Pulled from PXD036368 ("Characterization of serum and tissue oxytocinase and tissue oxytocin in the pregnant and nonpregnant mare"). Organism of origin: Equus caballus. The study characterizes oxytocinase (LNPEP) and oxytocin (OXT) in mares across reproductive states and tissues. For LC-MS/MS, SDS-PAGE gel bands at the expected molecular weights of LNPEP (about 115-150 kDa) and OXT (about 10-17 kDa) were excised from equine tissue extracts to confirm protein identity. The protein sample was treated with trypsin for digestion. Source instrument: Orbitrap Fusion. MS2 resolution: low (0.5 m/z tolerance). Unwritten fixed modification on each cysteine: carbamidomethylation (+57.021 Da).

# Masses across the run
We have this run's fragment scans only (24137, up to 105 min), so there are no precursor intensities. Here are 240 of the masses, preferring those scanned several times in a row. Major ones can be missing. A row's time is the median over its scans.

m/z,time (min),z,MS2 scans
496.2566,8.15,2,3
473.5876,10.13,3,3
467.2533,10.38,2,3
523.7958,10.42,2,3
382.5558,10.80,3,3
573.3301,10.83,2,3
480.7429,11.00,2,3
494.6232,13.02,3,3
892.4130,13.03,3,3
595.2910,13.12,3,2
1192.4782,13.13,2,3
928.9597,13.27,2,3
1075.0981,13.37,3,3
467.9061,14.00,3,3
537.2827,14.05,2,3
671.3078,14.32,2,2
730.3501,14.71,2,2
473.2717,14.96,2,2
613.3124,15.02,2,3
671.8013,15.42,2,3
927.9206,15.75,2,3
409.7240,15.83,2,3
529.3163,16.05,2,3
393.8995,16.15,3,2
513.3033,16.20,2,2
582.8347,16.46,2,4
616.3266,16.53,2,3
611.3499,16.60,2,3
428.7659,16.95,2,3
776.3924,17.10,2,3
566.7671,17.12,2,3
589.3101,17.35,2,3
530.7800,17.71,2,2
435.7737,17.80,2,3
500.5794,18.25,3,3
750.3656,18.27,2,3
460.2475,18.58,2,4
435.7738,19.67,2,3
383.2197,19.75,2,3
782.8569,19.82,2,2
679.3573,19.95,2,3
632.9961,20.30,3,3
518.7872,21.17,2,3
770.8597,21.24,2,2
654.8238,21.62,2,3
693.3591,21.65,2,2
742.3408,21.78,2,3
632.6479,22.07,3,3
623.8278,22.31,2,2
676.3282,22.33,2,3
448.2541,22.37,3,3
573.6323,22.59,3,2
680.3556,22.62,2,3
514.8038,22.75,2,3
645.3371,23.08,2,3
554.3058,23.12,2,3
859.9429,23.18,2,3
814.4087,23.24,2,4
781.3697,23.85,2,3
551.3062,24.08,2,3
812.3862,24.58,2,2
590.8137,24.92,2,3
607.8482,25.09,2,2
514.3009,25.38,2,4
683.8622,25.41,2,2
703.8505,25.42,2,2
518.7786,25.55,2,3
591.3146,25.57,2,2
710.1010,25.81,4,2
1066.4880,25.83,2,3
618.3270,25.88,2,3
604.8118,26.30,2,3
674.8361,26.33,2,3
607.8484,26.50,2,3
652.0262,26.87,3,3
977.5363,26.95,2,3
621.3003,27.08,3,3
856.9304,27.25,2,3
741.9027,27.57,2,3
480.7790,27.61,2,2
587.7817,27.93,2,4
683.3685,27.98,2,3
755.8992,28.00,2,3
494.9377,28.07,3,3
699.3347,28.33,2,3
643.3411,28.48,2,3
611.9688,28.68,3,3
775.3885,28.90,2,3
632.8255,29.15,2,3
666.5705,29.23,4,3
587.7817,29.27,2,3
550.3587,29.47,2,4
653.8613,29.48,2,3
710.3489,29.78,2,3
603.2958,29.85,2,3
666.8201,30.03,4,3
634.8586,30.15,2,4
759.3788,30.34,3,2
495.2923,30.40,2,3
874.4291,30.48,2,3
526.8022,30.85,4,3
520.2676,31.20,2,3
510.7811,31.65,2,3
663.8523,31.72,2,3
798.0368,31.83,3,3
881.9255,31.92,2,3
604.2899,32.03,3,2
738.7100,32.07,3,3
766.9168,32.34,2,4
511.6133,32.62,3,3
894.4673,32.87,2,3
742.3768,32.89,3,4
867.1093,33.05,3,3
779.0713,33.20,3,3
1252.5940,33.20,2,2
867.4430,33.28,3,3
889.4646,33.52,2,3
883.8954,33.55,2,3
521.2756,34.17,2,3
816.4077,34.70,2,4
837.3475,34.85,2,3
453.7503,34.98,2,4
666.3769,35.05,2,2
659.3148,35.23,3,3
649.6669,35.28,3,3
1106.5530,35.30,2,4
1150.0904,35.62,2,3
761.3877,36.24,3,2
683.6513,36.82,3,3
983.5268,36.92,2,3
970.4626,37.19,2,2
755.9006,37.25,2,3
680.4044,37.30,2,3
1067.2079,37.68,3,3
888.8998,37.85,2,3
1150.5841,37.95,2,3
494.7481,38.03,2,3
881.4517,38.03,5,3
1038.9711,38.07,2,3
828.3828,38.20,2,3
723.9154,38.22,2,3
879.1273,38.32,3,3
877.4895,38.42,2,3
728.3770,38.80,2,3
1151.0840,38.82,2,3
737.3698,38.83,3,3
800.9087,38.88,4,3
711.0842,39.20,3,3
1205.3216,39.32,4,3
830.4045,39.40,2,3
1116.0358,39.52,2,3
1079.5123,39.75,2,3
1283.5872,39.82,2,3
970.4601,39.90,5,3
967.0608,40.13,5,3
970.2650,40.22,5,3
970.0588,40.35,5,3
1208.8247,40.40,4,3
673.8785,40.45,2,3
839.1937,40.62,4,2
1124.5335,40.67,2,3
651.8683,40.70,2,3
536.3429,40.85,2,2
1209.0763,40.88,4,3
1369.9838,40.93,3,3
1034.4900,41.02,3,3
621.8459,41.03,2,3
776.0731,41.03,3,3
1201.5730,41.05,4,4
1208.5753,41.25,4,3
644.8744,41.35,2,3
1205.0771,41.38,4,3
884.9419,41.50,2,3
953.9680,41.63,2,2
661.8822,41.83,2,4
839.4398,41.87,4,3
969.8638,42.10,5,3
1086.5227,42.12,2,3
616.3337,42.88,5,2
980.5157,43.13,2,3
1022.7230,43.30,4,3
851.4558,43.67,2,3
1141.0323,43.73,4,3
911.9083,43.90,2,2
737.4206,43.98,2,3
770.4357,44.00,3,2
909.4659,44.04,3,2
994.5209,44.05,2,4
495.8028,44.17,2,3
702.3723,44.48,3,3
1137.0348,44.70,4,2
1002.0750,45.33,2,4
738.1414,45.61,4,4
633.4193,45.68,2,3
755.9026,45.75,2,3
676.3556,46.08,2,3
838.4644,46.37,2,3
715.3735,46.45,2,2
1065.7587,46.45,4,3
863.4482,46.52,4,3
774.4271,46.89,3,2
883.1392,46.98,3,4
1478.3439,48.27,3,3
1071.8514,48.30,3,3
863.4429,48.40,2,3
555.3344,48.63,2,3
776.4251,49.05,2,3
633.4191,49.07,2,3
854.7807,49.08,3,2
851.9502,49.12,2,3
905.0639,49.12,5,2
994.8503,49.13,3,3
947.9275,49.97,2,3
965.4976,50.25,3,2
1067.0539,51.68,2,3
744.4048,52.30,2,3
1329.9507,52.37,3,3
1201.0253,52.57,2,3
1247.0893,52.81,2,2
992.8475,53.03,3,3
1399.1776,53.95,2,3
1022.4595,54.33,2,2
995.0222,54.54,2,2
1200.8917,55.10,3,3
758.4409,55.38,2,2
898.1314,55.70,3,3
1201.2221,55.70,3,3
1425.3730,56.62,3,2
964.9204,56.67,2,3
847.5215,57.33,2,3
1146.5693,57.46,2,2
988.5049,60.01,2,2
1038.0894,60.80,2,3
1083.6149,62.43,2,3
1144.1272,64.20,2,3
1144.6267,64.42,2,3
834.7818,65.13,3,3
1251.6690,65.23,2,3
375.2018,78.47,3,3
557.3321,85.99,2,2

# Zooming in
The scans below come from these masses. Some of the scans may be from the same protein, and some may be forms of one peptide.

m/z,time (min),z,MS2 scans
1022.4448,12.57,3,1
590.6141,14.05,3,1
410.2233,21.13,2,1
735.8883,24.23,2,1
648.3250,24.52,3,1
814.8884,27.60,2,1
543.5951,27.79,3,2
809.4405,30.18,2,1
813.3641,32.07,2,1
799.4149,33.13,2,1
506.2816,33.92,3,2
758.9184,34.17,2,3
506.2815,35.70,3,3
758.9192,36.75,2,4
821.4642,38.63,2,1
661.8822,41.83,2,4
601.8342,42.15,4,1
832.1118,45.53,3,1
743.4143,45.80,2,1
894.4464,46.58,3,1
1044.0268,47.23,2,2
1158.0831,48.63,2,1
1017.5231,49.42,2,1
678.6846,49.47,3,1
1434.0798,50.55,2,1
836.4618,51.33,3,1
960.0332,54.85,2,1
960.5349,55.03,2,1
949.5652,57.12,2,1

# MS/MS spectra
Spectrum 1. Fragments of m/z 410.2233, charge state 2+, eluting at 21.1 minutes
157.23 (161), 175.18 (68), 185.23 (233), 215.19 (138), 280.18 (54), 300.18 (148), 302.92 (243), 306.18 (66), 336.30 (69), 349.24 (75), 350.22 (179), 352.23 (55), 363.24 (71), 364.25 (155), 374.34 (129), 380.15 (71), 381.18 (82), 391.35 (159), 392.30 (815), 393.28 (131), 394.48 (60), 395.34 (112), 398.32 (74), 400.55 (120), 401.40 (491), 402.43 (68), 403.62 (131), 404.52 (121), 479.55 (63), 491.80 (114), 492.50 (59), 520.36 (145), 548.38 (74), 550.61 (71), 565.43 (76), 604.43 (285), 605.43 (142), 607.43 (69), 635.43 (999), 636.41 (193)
Proposed sequence: ALDLTMR
Reliability: 70%
Could also be: nothing close
Source protein: Cytochrome b-c1 complex subunit 7 (UQCRB, F6Z0Q3), if the peptide is right
Peaks accounted for: 175.18 is y1 +R, 306.18 is y2 +M, 520.36 is y4 +LT, 635.43 is y5 +D, 185.23 is b2 +AL, 300.18 is b3 +D, 395.34 is b4-H2O, 157.23 is a2 or y1-H2O, 401.40 is prec-H2O++, 636.41 is y5 iso1

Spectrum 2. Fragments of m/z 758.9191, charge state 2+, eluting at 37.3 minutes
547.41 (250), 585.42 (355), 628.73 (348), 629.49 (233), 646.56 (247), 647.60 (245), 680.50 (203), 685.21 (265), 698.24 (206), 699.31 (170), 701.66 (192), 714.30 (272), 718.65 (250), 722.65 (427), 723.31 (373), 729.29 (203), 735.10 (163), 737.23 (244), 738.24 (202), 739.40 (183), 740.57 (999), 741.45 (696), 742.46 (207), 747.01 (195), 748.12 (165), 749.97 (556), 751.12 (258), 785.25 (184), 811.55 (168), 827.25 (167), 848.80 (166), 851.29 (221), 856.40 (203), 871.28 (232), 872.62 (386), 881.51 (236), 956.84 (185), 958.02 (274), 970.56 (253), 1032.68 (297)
Proposed sequence: FLSHCLLVTLASR
Reliability: 99%
Could also be: nothing close
Source protein: Hemoglobin subunit zeta (HBZ1, P13787) (or a close relative)
Peaks accounted for: 547.41 is y5, 646.56 is y6 +V, 872.62 is y8 +LL, 1032.68 is y9 +C, 585.42 is y10++ +H, 970.56 is b8, 628.73 is y11++ or b11++, 749.97 is prec-H2O++

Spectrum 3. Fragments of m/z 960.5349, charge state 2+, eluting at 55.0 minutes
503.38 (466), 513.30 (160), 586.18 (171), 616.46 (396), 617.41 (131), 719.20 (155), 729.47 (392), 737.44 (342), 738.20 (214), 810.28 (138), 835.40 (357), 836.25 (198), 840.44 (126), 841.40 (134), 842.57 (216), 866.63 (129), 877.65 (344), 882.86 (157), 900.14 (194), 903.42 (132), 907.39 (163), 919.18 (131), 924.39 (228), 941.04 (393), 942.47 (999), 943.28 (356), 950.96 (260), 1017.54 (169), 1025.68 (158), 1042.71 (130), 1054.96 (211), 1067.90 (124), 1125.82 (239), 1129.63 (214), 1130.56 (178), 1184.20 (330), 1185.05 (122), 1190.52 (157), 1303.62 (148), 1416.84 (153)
Proposed sequence: GFTLNDAASSLLIITQVR picked at isotope +1
Reliability: 90%
Could also be: nothing close
Source protein: Leucine-rich PPR motif-containing protein, mitochondrial (LRPPRC, A0A9L0T6V8)
Peaks accounted for: 503.38 is y4, 616.46 is y5 +I, 729.47 is y6 +I, 842.57 is y7 +L, 1042.71 is y9 +SL, 1129.63 is y10 +S, 877.65 is b9, 1190.52 is b12 +SLL, 1303.62 is b13 +I, 1416.84 is b14 +I, 1025.68 is y9-NH3, 950.96 is prec-H2O++, 617.41 is y5 iso1, 1130.56 is y10 iso1

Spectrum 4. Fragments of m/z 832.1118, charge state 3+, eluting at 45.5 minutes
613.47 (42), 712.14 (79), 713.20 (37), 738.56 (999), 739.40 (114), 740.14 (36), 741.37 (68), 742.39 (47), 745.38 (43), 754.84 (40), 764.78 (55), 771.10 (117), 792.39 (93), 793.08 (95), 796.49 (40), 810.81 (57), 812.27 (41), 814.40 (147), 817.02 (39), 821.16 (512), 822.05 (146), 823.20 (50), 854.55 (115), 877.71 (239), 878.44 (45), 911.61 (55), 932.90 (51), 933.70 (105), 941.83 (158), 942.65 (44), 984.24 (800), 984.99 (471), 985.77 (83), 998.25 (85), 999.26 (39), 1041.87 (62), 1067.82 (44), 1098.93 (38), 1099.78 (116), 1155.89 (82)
Proposed sequence: ALLDSLQLGPDALTVHLM(ox)NEVTK
Reliability: 90%
Could also be: nothing close
Source protein: Neutral alpha-glucosidase AB (GANAB, F7C4H8)
Peaks accounted for: 792.39 is y14++, 821.16 is y15++ +G, 877.71 is y16++ +L, 941.83 is y17++ +Q, 998.25 is y18++ +L, 1041.87 is y19++ +S, 1155.89 is y21++ +LD, 771.10 is y21+++, 613.47 is b6, 741.37 is b7 +Q, 854.55 is b8 +L, 911.61 is b9 +G

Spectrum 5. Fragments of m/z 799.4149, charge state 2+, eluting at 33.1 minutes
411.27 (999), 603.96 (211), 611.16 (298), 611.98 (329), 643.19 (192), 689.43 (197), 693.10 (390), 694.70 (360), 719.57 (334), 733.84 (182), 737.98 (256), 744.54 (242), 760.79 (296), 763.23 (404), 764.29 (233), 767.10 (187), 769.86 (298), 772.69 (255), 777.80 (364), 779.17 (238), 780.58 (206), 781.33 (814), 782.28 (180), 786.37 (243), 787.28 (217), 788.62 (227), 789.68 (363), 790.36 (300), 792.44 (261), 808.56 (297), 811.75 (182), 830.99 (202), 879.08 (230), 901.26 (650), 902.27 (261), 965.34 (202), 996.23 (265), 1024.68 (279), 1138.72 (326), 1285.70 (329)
Proposed sequence: NVVFNGETYNSLIK
Reliability: 90%
Could also be: nothing close
Source protein: Leucine-rich PPR motif-containing protein, mitochondrial (LRPPRC, A0A9L0T6V8)
Peaks accounted for: 1138.72 is y10, 1285.70 is y11 +F, 693.10 is y12++ +V, 1024.68 is y9 or b9, 790.36 is prec-H2O++

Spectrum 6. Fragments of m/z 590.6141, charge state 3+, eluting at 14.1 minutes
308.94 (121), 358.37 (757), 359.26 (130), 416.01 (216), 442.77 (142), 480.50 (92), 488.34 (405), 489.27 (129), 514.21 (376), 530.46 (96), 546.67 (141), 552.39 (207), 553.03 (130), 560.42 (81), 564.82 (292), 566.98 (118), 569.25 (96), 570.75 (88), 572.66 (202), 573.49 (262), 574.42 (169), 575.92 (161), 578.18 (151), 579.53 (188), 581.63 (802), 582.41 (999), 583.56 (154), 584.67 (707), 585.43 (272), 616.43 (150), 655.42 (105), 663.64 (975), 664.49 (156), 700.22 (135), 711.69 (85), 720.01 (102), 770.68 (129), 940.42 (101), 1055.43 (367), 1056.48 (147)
Proposed sequence: DDTIHENDDVKEAIR
Reliability: 99%
Could also be: nothing close
Source protein: Cytochrome b-c1 complex subunit 7 (UQCRB, F6Z0Q3)
Peaks accounted for: 488.34 is y4, 616.43 is y5 +K, 308.94 is y5++, 358.37 is y6++ +V, 416.01 is y7++ +D, 530.46 is y9++ +ND, 663.64 is y11++ +HE, 442.77 is y11+++, 720.01 is y12++ +I, 480.50 is y12+++, 770.68 is y13++ +T, 514.21 is y13+++, 582.41 is b5, 940.42 is b8 +END, 1055.43 is b9 +D, 578.18 is b10++ +V, 584.67 is prec-H2O+++, 489.27 is y4 iso1, 583.56 is b5 iso1, 1056.48 is b9 iso1

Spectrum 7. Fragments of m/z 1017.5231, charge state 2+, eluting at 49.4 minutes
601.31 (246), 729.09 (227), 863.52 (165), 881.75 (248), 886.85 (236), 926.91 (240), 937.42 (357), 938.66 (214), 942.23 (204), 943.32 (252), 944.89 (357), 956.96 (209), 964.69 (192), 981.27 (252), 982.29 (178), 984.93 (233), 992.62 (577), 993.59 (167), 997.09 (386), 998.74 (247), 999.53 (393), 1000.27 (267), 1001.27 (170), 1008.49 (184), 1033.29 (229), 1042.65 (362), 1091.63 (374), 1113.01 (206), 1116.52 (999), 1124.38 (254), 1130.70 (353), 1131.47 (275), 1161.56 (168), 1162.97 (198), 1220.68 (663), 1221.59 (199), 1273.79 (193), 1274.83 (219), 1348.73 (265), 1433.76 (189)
Proposed sequence: VTQDELKEVFEDALEIR
Reliability: 90%
Could also be: nothing close
Source protein: Nucleolin (NCL, F6X3K0)
Peaks accounted for: 601.31 is y5, 992.62 is y8 +FED, 1091.63 is y9 +V, 1220.68 is y10 +E, 1348.73 is y11 +K, 1042.65 is b9, 1433.76 is b12 +FED, 1008.49 is prec-H2O++, 993.59 is y8 iso1, 1221.59 is y10 iso1

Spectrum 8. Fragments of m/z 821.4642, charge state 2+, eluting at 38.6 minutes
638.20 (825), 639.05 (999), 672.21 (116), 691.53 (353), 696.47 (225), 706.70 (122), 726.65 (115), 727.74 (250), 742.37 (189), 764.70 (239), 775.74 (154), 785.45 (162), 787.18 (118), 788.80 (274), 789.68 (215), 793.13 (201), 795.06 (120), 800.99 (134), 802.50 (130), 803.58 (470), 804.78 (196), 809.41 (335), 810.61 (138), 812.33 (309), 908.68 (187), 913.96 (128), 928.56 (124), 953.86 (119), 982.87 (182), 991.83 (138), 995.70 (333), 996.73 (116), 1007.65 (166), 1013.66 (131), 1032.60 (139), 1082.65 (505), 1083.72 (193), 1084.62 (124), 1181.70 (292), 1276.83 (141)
Proposed sequence: FLSIVSSVLTEKYR
Reliability: 99%
Could also be: nothing close
Source protein: Hemoglobin subunit zeta (HBZ1, P13787) (or a close relative)
Peaks accounted for: 696.47 is y5, 809.41 is y6 +L, 908.68 is y7 +V, 995.70 is y8 +S, 1082.65 is y9 +S, 1181.70 is y10 +V, 691.53 is y12++ +SI, 928.56 is b9-H2O, 1276.83 is y11-H2O or a12, 812.33 is prec-H2O++, 810.61 is y6 iso1, 996.73 is y8 iso1, 1083.72 is y9 iso1

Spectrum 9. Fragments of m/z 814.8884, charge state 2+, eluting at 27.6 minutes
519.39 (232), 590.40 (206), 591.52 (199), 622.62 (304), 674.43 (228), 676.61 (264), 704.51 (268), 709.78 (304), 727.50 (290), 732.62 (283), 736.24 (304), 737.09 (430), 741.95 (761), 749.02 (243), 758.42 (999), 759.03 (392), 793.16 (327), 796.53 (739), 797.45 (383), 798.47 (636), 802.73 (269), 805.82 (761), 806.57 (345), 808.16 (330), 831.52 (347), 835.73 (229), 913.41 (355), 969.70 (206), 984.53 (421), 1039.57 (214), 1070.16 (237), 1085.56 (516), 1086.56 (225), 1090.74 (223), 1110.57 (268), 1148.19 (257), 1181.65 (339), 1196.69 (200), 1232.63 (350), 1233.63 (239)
Proposed sequence: LPADFTADAHAAWDK
Reliability: 99%
Could also be: nothing close
Source protein: Hemoglobin subunit zeta (HBZ1, P13787) (or a close relative)
Peaks accounted for: 519.39 is y4, 590.40 is y5 +A, 727.50 is y6 +H, 798.47 is y7 +A, 913.41 is y8 +D, 984.53 is y9 +A, 1085.56 is y10 +T, 1232.63 is y11 +F, 674.43 is y12++ +D, 758.42 is y14++ +PA, 831.52 is b8, 1039.57 is b10 +AH, 1110.57 is b11 +A, 1181.65 is b12 +A, 741.95 is b14++ +WD, 805.82 is prec-H2O++, 1086.56 is y10 iso1, 1233.63 is y11 iso1

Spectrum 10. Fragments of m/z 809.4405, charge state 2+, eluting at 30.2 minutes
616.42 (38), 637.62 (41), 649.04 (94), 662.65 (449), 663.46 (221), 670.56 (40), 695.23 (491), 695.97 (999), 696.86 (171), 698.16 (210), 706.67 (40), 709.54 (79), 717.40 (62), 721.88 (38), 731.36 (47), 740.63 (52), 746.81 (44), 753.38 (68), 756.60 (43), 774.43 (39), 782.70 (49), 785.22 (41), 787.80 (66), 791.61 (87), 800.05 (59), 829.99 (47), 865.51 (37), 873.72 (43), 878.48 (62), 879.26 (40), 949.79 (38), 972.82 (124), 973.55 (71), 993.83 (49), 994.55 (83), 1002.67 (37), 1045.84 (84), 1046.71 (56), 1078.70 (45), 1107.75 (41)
Proposed sequence: ALYYLQIHAQELR
Reliability: 90%
Could also be: nothing close
Source protein: DNA damage-binding protein 1 (DDB1, A0A9L0SEP4)
Peaks accounted for: 616.42 is y5, 753.38 is y6 +H, 994.55 is y8 +QI, 1107.75 is y9 +L, 865.51 is b7, 1002.67 is b8 +H

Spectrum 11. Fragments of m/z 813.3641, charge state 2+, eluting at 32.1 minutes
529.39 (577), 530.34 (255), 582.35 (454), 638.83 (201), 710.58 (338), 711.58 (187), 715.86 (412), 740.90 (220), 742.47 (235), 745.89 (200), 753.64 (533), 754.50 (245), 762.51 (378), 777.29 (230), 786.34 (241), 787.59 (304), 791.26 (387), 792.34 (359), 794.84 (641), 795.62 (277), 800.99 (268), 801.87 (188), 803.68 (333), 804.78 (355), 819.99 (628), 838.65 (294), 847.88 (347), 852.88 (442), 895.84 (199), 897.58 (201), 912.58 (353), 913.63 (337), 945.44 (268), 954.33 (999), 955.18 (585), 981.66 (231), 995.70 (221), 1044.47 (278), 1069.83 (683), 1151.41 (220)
Proposed sequence: WYQM(ox)GAYQPFYR
Reliability: 90%
Could also be: nothing close
Source protein: Neutral alpha-glucosidase AB (GANAB, F7C4H8)
Peaks accounted for: 582.35 is y4, 710.58 is y5 +Q, 638.83 is y10++, 1044.47 is b8, 804.78 is prec-H2O++, 711.58 is y5 iso1

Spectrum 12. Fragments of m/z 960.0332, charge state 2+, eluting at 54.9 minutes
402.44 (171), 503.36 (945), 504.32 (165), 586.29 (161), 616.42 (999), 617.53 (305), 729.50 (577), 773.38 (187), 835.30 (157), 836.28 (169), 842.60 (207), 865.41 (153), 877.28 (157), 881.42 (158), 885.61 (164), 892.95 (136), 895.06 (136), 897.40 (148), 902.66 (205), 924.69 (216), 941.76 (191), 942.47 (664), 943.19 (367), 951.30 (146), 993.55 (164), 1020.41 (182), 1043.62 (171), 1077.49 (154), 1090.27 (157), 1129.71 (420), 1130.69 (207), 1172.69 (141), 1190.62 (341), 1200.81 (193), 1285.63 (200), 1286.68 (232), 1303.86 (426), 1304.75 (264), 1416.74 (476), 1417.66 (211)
Proposed sequence: GFTLNDAASSLLIITQVR
Reliability: 90%
Could also be: nothing close
Source protein: Leucine-rich PPR motif-containing protein, mitochondrial (LRPPRC, A0A9L0T6V8)
Peaks accounted for: 402.44 is y3 +QVR, 503.36 is y4 +T, 616.42 is y5 +I, 729.50 is y6 +I, 842.60 is y7 +L, 1129.71 is y10 +SSL, 1200.81 is y11 +A, 1077.49 is b11, 1190.62 is b12 +L, 1303.86 is b13 +I, 1416.74 is b14 +I, 773.38 is b8-NH3, 1172.69 is b12-H2O, 1285.63 is b13-H2O, 1286.68 is b13-NH3, 951.30 is prec-H2O++, 504.32 is y4 iso1, 617.53 is y5 iso1, 1130.69 is y10 iso1, 1304.75 is b13 iso1, 1417.66 is b14 iso1

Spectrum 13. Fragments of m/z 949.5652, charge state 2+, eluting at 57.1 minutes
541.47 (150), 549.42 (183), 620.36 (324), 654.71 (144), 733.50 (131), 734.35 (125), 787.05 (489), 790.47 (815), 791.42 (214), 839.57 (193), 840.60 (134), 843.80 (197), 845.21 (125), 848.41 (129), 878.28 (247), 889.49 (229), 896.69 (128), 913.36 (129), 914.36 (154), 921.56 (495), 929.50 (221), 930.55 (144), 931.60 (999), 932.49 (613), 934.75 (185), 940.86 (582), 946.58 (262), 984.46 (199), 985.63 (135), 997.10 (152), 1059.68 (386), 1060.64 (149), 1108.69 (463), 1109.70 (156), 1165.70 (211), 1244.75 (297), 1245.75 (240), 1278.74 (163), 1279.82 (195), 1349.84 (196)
Proposed sequence: VLITGGLGQLGVGLANFLR
Reliability: 99%
Could also be: nothing close
Source protein: L-threonine 3-dehydrogenase, mitochondrial (TDH, A0A9L0R4A6)
Peaks accounted for: 549.42 is y4, 620.36 is y5 +A, 733.50 is y6 +L, 790.47 is y7 +G, 889.49 is y8 +V, 946.58 is y9 +G, 1059.68 is y10 +L, 1244.75 is y12 +GQ, 787.05 is y16++, 843.80 is y17++ +I, 541.47 is b6, 839.57 is b9 +LGQ, 1108.69 is b12 +LGV, 1165.70 is b13 +G, 1278.74 is b14 +L, 1349.84 is b15 +A, 929.50 is y9-NH3, 940.86 is prec-H2O++, 791.42 is y7 iso1, 840.60 is b9 iso1, 930.55 is y9-NH3 iso1, 1060.64 is y10 iso1, 1109.70 is b12 iso1, 1245.75 is y12 iso1

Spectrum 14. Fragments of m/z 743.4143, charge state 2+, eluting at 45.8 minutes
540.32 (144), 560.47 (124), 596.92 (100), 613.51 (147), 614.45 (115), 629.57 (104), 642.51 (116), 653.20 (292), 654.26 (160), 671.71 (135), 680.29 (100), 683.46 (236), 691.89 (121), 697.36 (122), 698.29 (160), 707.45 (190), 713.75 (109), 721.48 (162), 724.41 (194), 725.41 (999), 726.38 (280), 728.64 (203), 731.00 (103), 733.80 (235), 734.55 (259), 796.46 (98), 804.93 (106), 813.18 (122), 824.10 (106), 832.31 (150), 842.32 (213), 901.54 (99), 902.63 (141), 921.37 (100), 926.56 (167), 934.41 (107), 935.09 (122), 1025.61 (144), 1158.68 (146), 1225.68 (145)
Relative to scan 8, the neutral mass is about 156.10 Da lighter. Moved by the same mass, divided by the ion's charge: scan 8's y5 to 540.32 (y4 here), y9 to 926.56 (y8 here), y10 to 1025.61 (y9 here), y12++ to 613.51 (y11++ here).
Proposed sequence: FLSIVSSVLTEKY
Reliability: 99%
Could also be: nothing close
Source protein: Hemoglobin subunit zeta (HBZ1, P13787) (or a close relative)
Peaks accounted for: 540.32 is y4, 926.56 is y8, 1025.61 is y9 +V, 1225.68 is y11 +SI, 613.51 is y11++, 560.47 is b5, 1158.68 is b11-H2O

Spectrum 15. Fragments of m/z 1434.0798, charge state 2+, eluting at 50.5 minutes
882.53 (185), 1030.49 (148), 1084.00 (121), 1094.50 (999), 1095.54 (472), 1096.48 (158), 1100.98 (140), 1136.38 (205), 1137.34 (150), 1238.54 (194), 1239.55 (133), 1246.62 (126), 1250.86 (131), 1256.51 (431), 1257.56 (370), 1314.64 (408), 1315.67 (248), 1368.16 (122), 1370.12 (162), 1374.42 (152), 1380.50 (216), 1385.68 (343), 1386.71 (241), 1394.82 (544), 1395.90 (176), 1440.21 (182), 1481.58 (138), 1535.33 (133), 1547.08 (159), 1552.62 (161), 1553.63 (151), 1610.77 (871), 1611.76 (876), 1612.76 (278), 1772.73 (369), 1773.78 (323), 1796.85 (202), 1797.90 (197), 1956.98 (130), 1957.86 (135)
Proposed sequence: DGSDYEGWCWPGAAGYPDFTNPTM(ox)R picked at isotope +1
Reliability: 70%
Could also be: DGSDYEGWCWPGAAGYPDFTNP(ox)TMR picked at isotope +1 (confidence 15%)
The site of the modification is ambiguous.
Source protein: Neutral alpha-glucosidase AB (GANAB, F7C4H8)
Peaks accounted for under the best match: 882.53 is y7, 1094.50 is y9 +PD, 1314.64 is y11 +GY, 1385.68 is y12 +A, 1610.77 is y15 +PGA, 1796.85 is y16 +W, 1956.98 is y17 +C, 1246.62 is y21++, 1256.51 is b10, 1481.58 is b13 +PGA, 1552.62 is b14 +A, 1772.73 is b16 +GY, 1238.54 is b10-H2O, 1095.54 is y9 iso1, 1315.67 is y11 iso1, 1386.71 is y12 iso1, 1553.63 is b14 iso1, 1611.76 is y15 iso1, 1773.78 is b16 iso1, 1797.90 is y16 iso1, 1957.86 is y17 iso1

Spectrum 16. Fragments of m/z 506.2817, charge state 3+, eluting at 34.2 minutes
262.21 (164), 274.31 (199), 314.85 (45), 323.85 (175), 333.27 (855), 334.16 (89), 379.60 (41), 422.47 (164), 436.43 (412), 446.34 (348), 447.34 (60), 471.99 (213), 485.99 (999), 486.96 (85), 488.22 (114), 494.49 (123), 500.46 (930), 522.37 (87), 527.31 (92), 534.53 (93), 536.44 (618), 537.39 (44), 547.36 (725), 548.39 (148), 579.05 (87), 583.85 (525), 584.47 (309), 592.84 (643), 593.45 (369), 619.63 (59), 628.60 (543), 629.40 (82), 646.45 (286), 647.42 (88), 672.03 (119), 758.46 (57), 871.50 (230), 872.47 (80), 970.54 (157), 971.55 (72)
Same neutral mass as scan 2, in a different charge state, but 3 min earlier. Shared peaks include scan 2's b8, y5 and y6.
Proposed sequence: FLSHCLLVTLASR
Reliability: 99%
Could also be: nothing close
Source protein: Hemoglobin subunit zeta (HBZ1, P13787) (or a close relative)
Peaks accounted for: 262.21 is y2 +SR, 333.27 is y3 +A, 446.34 is y4 +L, 547.36 is y5 +T, 274.31 is y5++, 646.45 is y6 +V, 323.85 is y6++, 758.46 is b6, 379.60 is b6++, 871.50 is b7 +L, 436.43 is b7++, 970.54 is b8 +V, 485.99 is b8++, 536.44 is b9++ +T, 592.84 is b10++ +L, 628.60 is b11++ +A, 672.03 is b12++ +S, 314.85 is y6-H2O++, 527.31 is b9-H2O++, 583.85 is b10-H2O++, 619.63 is b11-H2O++, 500.46 is prec-H2O+++, 447.34 is y4 iso1, 548.39 is y5 iso1, 647.42 is y6 iso1, 872.47 is b7 iso1, 971.55 is b8 iso1

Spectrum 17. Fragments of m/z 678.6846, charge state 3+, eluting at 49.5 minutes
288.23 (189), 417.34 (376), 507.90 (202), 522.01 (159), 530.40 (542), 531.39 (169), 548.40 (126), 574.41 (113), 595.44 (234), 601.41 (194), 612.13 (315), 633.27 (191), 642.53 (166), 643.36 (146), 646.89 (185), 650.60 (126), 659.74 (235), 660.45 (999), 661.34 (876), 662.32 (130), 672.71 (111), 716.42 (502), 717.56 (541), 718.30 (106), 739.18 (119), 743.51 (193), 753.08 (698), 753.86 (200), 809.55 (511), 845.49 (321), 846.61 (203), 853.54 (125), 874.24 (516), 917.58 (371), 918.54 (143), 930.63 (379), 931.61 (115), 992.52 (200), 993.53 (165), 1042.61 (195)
Same neutral mass as scan 7, at another charge and at about the same time. Shared peaks include that scan's b9, y5 and y8.
Proposed sequence: VTQDELKEVFEDALEIR
Reliability: 99%
Could also be: nothing close
Source protein: Nucleolin (NCL, F6X3K0)
Peaks accounted for: 288.23 is y2 +IR, 417.34 is y3 +E, 530.40 is y4 +L, 601.41 is y5 +A, 716.42 is y6 +D, 845.49 is y7 +E, 992.52 is y8 +F, 853.54 is y14++, 917.58 is y15++ +Q, 612.13 is y15+++, 1042.61 is b9, 522.01 is b9++, 595.44 is b10++ +F, 659.74 is b11++ +E, 717.56 is b12++ +D, 753.08 is b13++ +A, 809.55 is b14++ +L, 874.24 is b15++ +E, 930.63 is b16++ +I, 672.71 is prec-H2O+++, 531.39 is y4 iso1, 846.61 is y7 iso1

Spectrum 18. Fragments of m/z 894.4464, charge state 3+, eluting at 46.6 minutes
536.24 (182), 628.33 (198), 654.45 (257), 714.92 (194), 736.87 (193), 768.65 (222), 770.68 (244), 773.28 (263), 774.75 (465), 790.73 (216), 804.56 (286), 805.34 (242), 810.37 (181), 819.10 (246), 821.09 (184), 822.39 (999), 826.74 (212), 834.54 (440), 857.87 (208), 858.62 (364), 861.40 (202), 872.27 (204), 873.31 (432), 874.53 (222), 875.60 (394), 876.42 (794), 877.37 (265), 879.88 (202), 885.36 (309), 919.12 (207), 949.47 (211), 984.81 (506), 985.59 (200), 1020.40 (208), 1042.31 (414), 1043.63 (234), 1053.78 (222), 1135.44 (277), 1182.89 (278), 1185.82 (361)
Proposed sequence: YFTWDPSRFPQPLTM(ox)LEHLASK picked at isotope +1
Reliability: 80%
Could also be: YFTWDPSRFPQP(ox)LTMLEHLASK picked at isotope +1 (confidence 10%)
The site of the modification is ambiguous.
Source protein: Neutral alpha-glucosidase AB (GANAB, F7C4H8)
Peaks accounted for under the best match: 628.33 is y11++, 984.81 is y17++, 1042.31 is y18++ +D, 1135.44 is y19++ +W, 1185.82 is y20++ +T, 810.37 is b6

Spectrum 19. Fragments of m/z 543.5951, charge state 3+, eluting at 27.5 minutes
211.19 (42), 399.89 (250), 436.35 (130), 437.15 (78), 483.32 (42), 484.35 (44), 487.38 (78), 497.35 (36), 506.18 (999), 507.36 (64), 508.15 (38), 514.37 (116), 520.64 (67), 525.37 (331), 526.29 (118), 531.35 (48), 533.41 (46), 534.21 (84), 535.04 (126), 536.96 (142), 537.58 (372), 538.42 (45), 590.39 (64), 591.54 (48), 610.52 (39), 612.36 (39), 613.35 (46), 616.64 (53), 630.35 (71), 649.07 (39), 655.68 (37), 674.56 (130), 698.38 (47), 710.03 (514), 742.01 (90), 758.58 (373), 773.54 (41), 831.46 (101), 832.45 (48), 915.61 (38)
The same neutral mass as scan 9, at another charge and at about the same time. The peaks in common include scan 9's b8, b14++, y5, y12++ and y14++.
Proposed sequence: LPADFTADAHAAWDK
Reliability: 99%
Could also be: nothing close
Source protein: Hemoglobin subunit zeta (HBZ1, P13787) (or a close relative)
Peaks accounted for: 590.39 is y5, 399.89 is y7++ +AH, 674.56 is y12++, 710.03 is y13++ +A, 758.58 is y14++ +P, 506.18 is y14+++, 211.19 is b2 +LP, 831.46 is b8, 742.01 is b14++, 534.21 is y10-H2O++, 698.38 is b7-H2O, 537.58 is prec-H2O+++, 832.45 is b8 iso1

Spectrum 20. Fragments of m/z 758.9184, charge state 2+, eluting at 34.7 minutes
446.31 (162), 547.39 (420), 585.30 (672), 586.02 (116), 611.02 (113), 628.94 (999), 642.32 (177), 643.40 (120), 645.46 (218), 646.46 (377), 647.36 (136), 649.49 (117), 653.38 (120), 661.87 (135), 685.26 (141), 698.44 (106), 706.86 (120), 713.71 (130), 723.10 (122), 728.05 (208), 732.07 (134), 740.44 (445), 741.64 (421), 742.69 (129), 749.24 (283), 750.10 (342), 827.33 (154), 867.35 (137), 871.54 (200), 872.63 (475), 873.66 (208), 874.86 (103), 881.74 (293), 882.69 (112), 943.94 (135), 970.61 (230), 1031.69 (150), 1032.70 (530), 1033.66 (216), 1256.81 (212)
Same neutral mass as scan 16, in a different charge state. Shared peaks include that scan's b7, b8, y4, y5 and y6.
Proposed sequence: FLSHCLLVTLASR
Reliability: 99%
Could also be: nothing close
Source protein: Hemoglobin subunit zeta (HBZ1, P13787) (or a close relative)
Peaks accounted for: 446.31 is y4, 547.39 is y5 +T, 646.46 is y6 +V, 872.63 is y8 +LL, 1032.70 is y9 +C, 585.30 is y10++ +H, 1256.81 is y11 +S, 628.94 is y11++, 645.46 is b5, 871.54 is b7 +LL, 970.61 is b8 +V, 740.44 is b6-H2O, 750.10 is prec-H2O++, 647.36 is y6 iso1, 873.66 is y8 iso1, 1033.66 is y9 iso1

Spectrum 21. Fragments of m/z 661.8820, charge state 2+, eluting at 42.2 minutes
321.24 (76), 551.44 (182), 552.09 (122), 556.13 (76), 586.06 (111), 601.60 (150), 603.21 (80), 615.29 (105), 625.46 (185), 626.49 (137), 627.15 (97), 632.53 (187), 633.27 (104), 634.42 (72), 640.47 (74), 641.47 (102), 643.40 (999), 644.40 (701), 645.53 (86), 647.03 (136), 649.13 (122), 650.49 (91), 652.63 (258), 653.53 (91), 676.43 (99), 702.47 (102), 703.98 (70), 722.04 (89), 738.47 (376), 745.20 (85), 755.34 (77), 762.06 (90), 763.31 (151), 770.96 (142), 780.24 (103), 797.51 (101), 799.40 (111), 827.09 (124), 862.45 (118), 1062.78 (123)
Relative to scan 14, this peptide measures about 163.06 Da lighter. Moved by the same mass: that scan's y8 to 763.31 (y7 here), y9 to 862.45 (y8 here), y11 to 1062.78 (y10 here).
Proposed sequence: FLSIVSSVLTEK
Reliability: 90%
Could also be: nothing close
Source protein: Hemoglobin subunit zeta (HBZ1, P13787) (or a close relative)
Peaks accounted for: 676.43 is y6, 763.31 is y7 +S, 862.45 is y8 +V, 1062.78 is y10 +SI, 652.63 is prec-H2O++

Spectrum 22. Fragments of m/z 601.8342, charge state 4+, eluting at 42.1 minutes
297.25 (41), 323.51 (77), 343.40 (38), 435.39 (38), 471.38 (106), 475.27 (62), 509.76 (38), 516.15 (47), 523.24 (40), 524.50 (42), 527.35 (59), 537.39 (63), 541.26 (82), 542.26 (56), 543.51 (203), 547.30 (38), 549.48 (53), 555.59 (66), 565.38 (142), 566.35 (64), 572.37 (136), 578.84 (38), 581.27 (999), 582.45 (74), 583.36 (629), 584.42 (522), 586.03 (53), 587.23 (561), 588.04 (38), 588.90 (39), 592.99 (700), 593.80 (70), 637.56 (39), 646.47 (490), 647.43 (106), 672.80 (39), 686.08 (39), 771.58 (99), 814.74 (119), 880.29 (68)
Proposed sequence: HHGPQTLYLPVTLSTIPVFQR
Reliability: 90%
Could also be: nothing close
Source protein: Neutral alpha-glucosidase AB (GANAB, F7C4H8)
Peaks accounted for: 549.48 is y4, 646.47 is y5 +P, 581.27 is y10++, 771.58 is b7, 524.50 is b9++ +YL, 880.29 is b16++, 587.23 is b16+++, 814.74 is b15-H2O++, 647.43 is y5 iso1

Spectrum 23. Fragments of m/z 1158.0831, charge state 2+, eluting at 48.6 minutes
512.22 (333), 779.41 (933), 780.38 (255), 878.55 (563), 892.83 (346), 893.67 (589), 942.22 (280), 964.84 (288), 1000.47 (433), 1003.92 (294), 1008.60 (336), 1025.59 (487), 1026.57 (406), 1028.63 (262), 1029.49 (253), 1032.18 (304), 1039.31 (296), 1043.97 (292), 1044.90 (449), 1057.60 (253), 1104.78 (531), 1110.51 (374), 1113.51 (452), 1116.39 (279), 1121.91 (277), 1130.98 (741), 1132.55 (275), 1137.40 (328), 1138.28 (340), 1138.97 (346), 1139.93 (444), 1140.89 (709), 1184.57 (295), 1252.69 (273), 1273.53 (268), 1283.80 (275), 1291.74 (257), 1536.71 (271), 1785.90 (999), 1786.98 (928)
Proposed sequence: VEATEPTTSFNLFVGNLNFSK
Reliability: 90%
Could also be: nothing close
Source protein: Nucleolin (NCL, F6X3K0)
Peaks accounted for: 779.41 is y7, 878.55 is y8 +V, 1025.59 is y9 +F, 1252.69 is y11 +NL, 1785.90 is y16, 893.67 is y16++, 1008.60 is y18++ +TE, 1043.97 is y19++ +A, 1536.71 is b14, 512.22 is b5-H2O, 1273.53 is b12-NH3, 780.38 is y7 iso1, 1786.98 is y16 iso1

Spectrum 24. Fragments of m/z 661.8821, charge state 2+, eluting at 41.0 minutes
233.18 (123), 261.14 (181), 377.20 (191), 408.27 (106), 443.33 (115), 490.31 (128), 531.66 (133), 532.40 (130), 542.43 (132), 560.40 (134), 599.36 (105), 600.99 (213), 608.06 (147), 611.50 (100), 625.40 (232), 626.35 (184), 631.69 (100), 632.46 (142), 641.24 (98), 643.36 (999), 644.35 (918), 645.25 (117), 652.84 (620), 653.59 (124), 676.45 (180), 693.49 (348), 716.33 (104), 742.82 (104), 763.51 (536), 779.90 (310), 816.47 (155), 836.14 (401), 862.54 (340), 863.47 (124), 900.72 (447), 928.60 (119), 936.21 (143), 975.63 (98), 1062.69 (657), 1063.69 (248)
Same precursor as scan 21. The peaks in common include scan 21's y6, y7, y8 and y10.
Proposed sequence: FLSIVSSVLTEK
Reliability: 99%
Could also be: nothing close
Source protein: Hemoglobin subunit zeta (HBZ1, P13787) (or a close relative)
Peaks accounted for: 377.20 is y3 +TEK, 490.31 is y4 +L, 676.45 is y6 +SV, 763.51 is y7 +S, 862.54 is y8 +V, 975.63 is y9 +I, 1062.69 is y10 +S, 261.14 is b2 +FL, 560.40 is b5 +SIV, 443.33 is b4-H2O, 542.43 is b5-H2O, 928.60 is b9-H2O, 233.18 is a2, 532.40 is a5, 652.84 is prec-H2O++, 863.47 is y8 iso1, 1063.69 is y10 iso1

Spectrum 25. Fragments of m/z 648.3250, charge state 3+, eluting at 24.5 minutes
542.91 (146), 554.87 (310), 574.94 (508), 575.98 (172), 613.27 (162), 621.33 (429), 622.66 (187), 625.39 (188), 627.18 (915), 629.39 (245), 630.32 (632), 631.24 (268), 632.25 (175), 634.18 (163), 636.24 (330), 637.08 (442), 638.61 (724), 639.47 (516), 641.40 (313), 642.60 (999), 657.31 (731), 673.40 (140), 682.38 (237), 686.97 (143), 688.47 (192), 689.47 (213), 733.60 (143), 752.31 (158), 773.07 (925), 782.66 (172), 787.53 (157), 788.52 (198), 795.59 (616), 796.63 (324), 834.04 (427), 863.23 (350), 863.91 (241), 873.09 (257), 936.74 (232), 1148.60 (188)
Proposed sequence: REPWLLPSQYHDM(ox)VR
Reliability: 60%
Could also be: nothing close
Source protein: Neutral alpha-glucosidase AB (GANAB, F7C4H8), if the peptide is right
Peaks accounted for: 673.40 is y5, 1148.60 is y9, 574.94 is y9++, 682.38 is b5, 795.59 is b6 +L, 636.24 is b10++, 642.60 is prec-H2O+++, 796.63 is b6 iso1

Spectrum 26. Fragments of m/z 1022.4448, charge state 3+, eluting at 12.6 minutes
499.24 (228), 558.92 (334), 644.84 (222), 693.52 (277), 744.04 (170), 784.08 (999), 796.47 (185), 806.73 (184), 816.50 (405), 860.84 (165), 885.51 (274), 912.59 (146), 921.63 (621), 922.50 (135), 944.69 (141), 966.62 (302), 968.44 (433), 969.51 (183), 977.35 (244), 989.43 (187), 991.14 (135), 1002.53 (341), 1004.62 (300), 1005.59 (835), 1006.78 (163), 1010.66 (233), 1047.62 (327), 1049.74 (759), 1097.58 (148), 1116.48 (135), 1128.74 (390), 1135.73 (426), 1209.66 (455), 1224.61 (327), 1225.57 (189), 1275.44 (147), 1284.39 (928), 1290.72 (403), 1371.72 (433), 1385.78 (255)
Proposed sequence: (pyro)-QGSKDPAEGDGAQPEETPGDGDKPEETQGR
Reliability: 90%
Could also be: nothing close
Source protein: Neutral alpha-glucosidase AB (GANAB, F7C4H8)
Peaks accounted for: 816.50 is y7, 944.69 is y8 +K, 558.92 is y10++ +GD, 644.84 is y12++ +GD, 1385.78 is y13 +P, 693.52 is y13++, 744.04 is y14++ +T, 921.63 is y17++ +PEE, 1049.74 is y20++ +GAQ, 1135.73 is y22++ +GD, 1284.39 is y25++ +PAE, 499.24 is b5, 796.47 is b8 +PAE, 968.44 is b10 +GD, 1224.61 is b13 +GAQ, 912.59 is y17-H2O++, 966.62 is y28+++ or b20-H2O++, 1116.48 is y10 or b23-H2O++, 969.51 is b10 iso1, 1225.57 is b13 iso1

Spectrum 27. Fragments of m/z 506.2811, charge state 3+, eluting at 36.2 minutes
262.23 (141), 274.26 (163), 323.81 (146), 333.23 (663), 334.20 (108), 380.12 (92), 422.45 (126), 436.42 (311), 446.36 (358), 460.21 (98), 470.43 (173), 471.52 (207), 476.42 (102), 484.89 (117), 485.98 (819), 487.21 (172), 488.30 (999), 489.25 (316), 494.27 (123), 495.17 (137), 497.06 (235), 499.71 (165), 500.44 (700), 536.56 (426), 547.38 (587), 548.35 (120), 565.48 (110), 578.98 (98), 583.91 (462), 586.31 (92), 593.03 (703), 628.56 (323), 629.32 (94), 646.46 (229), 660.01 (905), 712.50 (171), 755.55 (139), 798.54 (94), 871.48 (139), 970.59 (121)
Same neutral mass as scan 20, in a different charge state, but 2 min later. Shared peaks include scan 20's b7, b8, y4, y5 and y6.
Proposed sequence: FLSHCLLVTLASR
Reliability: 99%
Could also be: nothing close
Source protein: Hemoglobin subunit zeta (HBZ1, P13787) (or a close relative)
Peaks accounted for: 262.23 is y2 +SR, 333.23 is y3 +A, 446.36 is y4 +L, 547.38 is y5 +T, 274.26 is y5++, 646.46 is y6 +V, 323.81 is y6++, 871.48 is b7, 436.42 is b7++, 970.59 is b8 +V, 485.98 is b8++, 536.56 is b9++ +T, 593.03 is b10++ +L, 628.56 is b11++ +A, 583.91 is b10-H2O++, 380.12 is b6++ or y7++, 500.44 is prec-H2O+++, 548.35 is y5 iso1

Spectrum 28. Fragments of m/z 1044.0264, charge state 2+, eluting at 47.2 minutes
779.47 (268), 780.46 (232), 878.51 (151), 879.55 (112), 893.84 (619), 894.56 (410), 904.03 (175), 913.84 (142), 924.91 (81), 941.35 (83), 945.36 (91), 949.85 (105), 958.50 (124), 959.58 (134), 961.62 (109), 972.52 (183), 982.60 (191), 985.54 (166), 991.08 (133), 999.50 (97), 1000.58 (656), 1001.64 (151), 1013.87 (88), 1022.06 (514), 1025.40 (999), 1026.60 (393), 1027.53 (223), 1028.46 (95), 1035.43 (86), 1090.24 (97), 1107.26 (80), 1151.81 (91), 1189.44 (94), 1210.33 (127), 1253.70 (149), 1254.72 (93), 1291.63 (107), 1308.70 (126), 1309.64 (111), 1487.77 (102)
Compared with scan 23, the neutral mass is about 228.11 Da lighter. Recurring here: scan 23's y7, y8, y9 and y16++. Moved by the same mass: scan 23's b14 to 1308.70 (b12 here).
Proposed sequence: ATEPTTSFNLFVGNLNFSK
Reliability: 65%
Could also be: nothing close
Source protein: Nucleolin (NCL, F6X3K0), if the peptide is right
Peaks accounted for: 779.47 is y7, 878.51 is y8 +V, 1025.40 is y9 +F, 893.84 is y16++, 1308.70 is b12, 1291.63 is b12-NH3, 1026.60 is y9 iso1, 1309.64 is b12 iso1

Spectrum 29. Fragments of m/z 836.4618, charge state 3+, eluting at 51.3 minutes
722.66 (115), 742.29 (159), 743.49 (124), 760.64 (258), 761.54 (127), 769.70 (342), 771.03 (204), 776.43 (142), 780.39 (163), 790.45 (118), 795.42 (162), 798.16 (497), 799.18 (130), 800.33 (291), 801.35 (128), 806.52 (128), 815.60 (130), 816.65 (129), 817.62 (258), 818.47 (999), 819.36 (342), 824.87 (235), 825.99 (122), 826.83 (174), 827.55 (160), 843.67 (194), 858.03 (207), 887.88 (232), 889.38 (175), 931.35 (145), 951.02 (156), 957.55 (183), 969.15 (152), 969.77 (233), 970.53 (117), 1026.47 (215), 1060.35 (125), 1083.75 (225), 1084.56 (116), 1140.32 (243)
Proposed sequence: NLLDNYHVPELIKDVNILVER picked at isotope +1
Reliability: 90%
Could also be: nothing close
Source protein: Leucine-rich PPR motif-containing protein, mitochondrial (LRPPRC, A0A9L0T6V8)
Peaks accounted for: 957.55 is y8, 769.70 is y13++, 969.15 is y16++ +YHV, 1083.75 is y18++ +DN, 1140.32 is y19++ +L, 798.16 is y20+++ +L

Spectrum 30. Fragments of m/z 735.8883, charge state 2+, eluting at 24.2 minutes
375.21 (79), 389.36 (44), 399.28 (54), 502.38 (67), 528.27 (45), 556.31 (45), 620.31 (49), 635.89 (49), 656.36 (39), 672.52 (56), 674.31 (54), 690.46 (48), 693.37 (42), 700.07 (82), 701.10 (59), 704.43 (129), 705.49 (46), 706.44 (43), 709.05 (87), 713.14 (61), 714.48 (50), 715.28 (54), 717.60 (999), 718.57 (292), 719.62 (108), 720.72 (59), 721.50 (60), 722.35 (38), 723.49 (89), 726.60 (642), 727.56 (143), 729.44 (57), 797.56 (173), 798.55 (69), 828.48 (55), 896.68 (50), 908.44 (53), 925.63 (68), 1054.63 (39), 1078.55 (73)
Proposed sequence: EASEEQPVVILEK
Reliability: 99%
Could also be: nothing close
Source protein: Nuclear autoantigenic sperm protein (NASP, A0A5F5PSF2)
Peaks accounted for: 389.36 is y3 +LEK, 502.38 is y4 +I, 797.56 is y7 +PVV, 925.63 is y8 +Q, 635.89 is y11++ +SEE, 674.31 is b6, 528.27 is b5-H2O, 656.36 is b6-H2O, 726.60 is prec-H2O++, 798.55 is y7 iso1

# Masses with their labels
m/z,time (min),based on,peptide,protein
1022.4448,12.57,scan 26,(pyro)-QGSKDPAEGDGAQPEETPGDGDKPEETQGR,GANAB
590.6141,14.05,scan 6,DDTIHENDDVKEAIR,UQCRB
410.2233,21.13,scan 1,ALDLTMR (uncertain),"UQCRB, if the peptide is right"
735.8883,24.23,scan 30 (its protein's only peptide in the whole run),EASEEQPVVILEK,NASP (rests on one peptide)
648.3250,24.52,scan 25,REPWLLPSQYHDM(ox)VR (uncertain),"GANAB, if the peptide is right"
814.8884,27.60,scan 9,LPADFTADAHAAWDK,HBZ1 (or a close relative)
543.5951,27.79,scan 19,LPADFTADAHAAWDK,HBZ1 (or a close relative)
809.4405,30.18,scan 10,ALYYLQIHAQELR,DDB1
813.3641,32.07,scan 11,WYQM(ox)GAYQPFYR,GANAB
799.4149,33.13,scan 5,NVVFNGETYNSLIK,LRPPRC
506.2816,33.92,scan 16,FLSHCLLVTLASR,HBZ1 (or a close relative)
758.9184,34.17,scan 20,FLSHCLLVTLASR,HBZ1 (or a close relative)
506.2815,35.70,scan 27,FLSHCLLVTLASR,HBZ1 (or a close relative)
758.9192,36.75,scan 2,FLSHCLLVTLASR,HBZ1 (or a close relative)
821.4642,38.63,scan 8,FLSIVSSVLTEKYR,HBZ1 (or a close relative)
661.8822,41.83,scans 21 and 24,FLSIVSSVLTEK,HBZ1 (or a close relative)
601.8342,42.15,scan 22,HHGPQTLYLPVTLSTIPVFQR,GANAB
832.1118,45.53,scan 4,ALLDSLQLGPDALTVHLM(ox)NEVTK,GANAB
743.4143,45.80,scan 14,FLSIVSSVLTEKY,HBZ1 (or a close relative)
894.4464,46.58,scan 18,YFTWDPSRFPQPLTM(ox)LEHLASK picked at isotope +1 (site uncertain),GANAB
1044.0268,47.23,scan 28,ATEPTTSFNLFVGNLNFSK (uncertain),"NCL, if the peptide is right"
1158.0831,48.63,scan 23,VEATEPTTSFNLFVGNLNFSK,NCL
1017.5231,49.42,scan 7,VTQDELKEVFEDALEIR,NCL
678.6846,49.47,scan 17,VTQDELKEVFEDALEIR,NCL
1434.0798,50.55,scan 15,DGSDYEGWCWPGAAGYPDFTNPTM(ox)R picked at isotope +1 (site uncertain),GANAB
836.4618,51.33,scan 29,NLLDNYHVPELIKDVNILVER picked at isotope +1,LRPPRC
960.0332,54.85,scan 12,GFTLNDAASSLLIITQVR,LRPPRC
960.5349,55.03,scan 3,GFTLNDAASSLLIITQVR picked at isotope +1,LRPPRC
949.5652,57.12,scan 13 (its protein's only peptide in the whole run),VLITGGLGQLGVGLANFLR,TDH (rests on one peptide)

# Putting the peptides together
- Scans 2, 8, 9, 14, 16, 19, 20, 21, 24 and 27: 5 peptides of Hemoglobin subunit zeta (HBZ1, P13787). These scans cover residues 101-142 of its 142 residues.
- Scans 3, 5, 12 and 29: 3 peptides of Leucine-rich PPR motif-containing protein, mitochondrial (LRPPRC, A0A9L0T6V8). These scans cover residues 629-649, 1062-1075 and 1099-1116 of its 1369 residues.
- Scans 4, 11, 15, 18, 22 and 26: 6 peptides of Neutral alpha-glucosidase AB (GANAB, F7C4H8). These scans cover residues 62-84, 210-239, 460-481, 516-540, 685-696 and 807-827 of its 966 residues. Scan 25 may belong here too.
- Scans 7, 17 and 23: 2 peptides of Nucleolin (NCL, F6X3K0). These scans cover residues 320-340 and 426-442 of its 732 residues. Scan 28 may belong here too.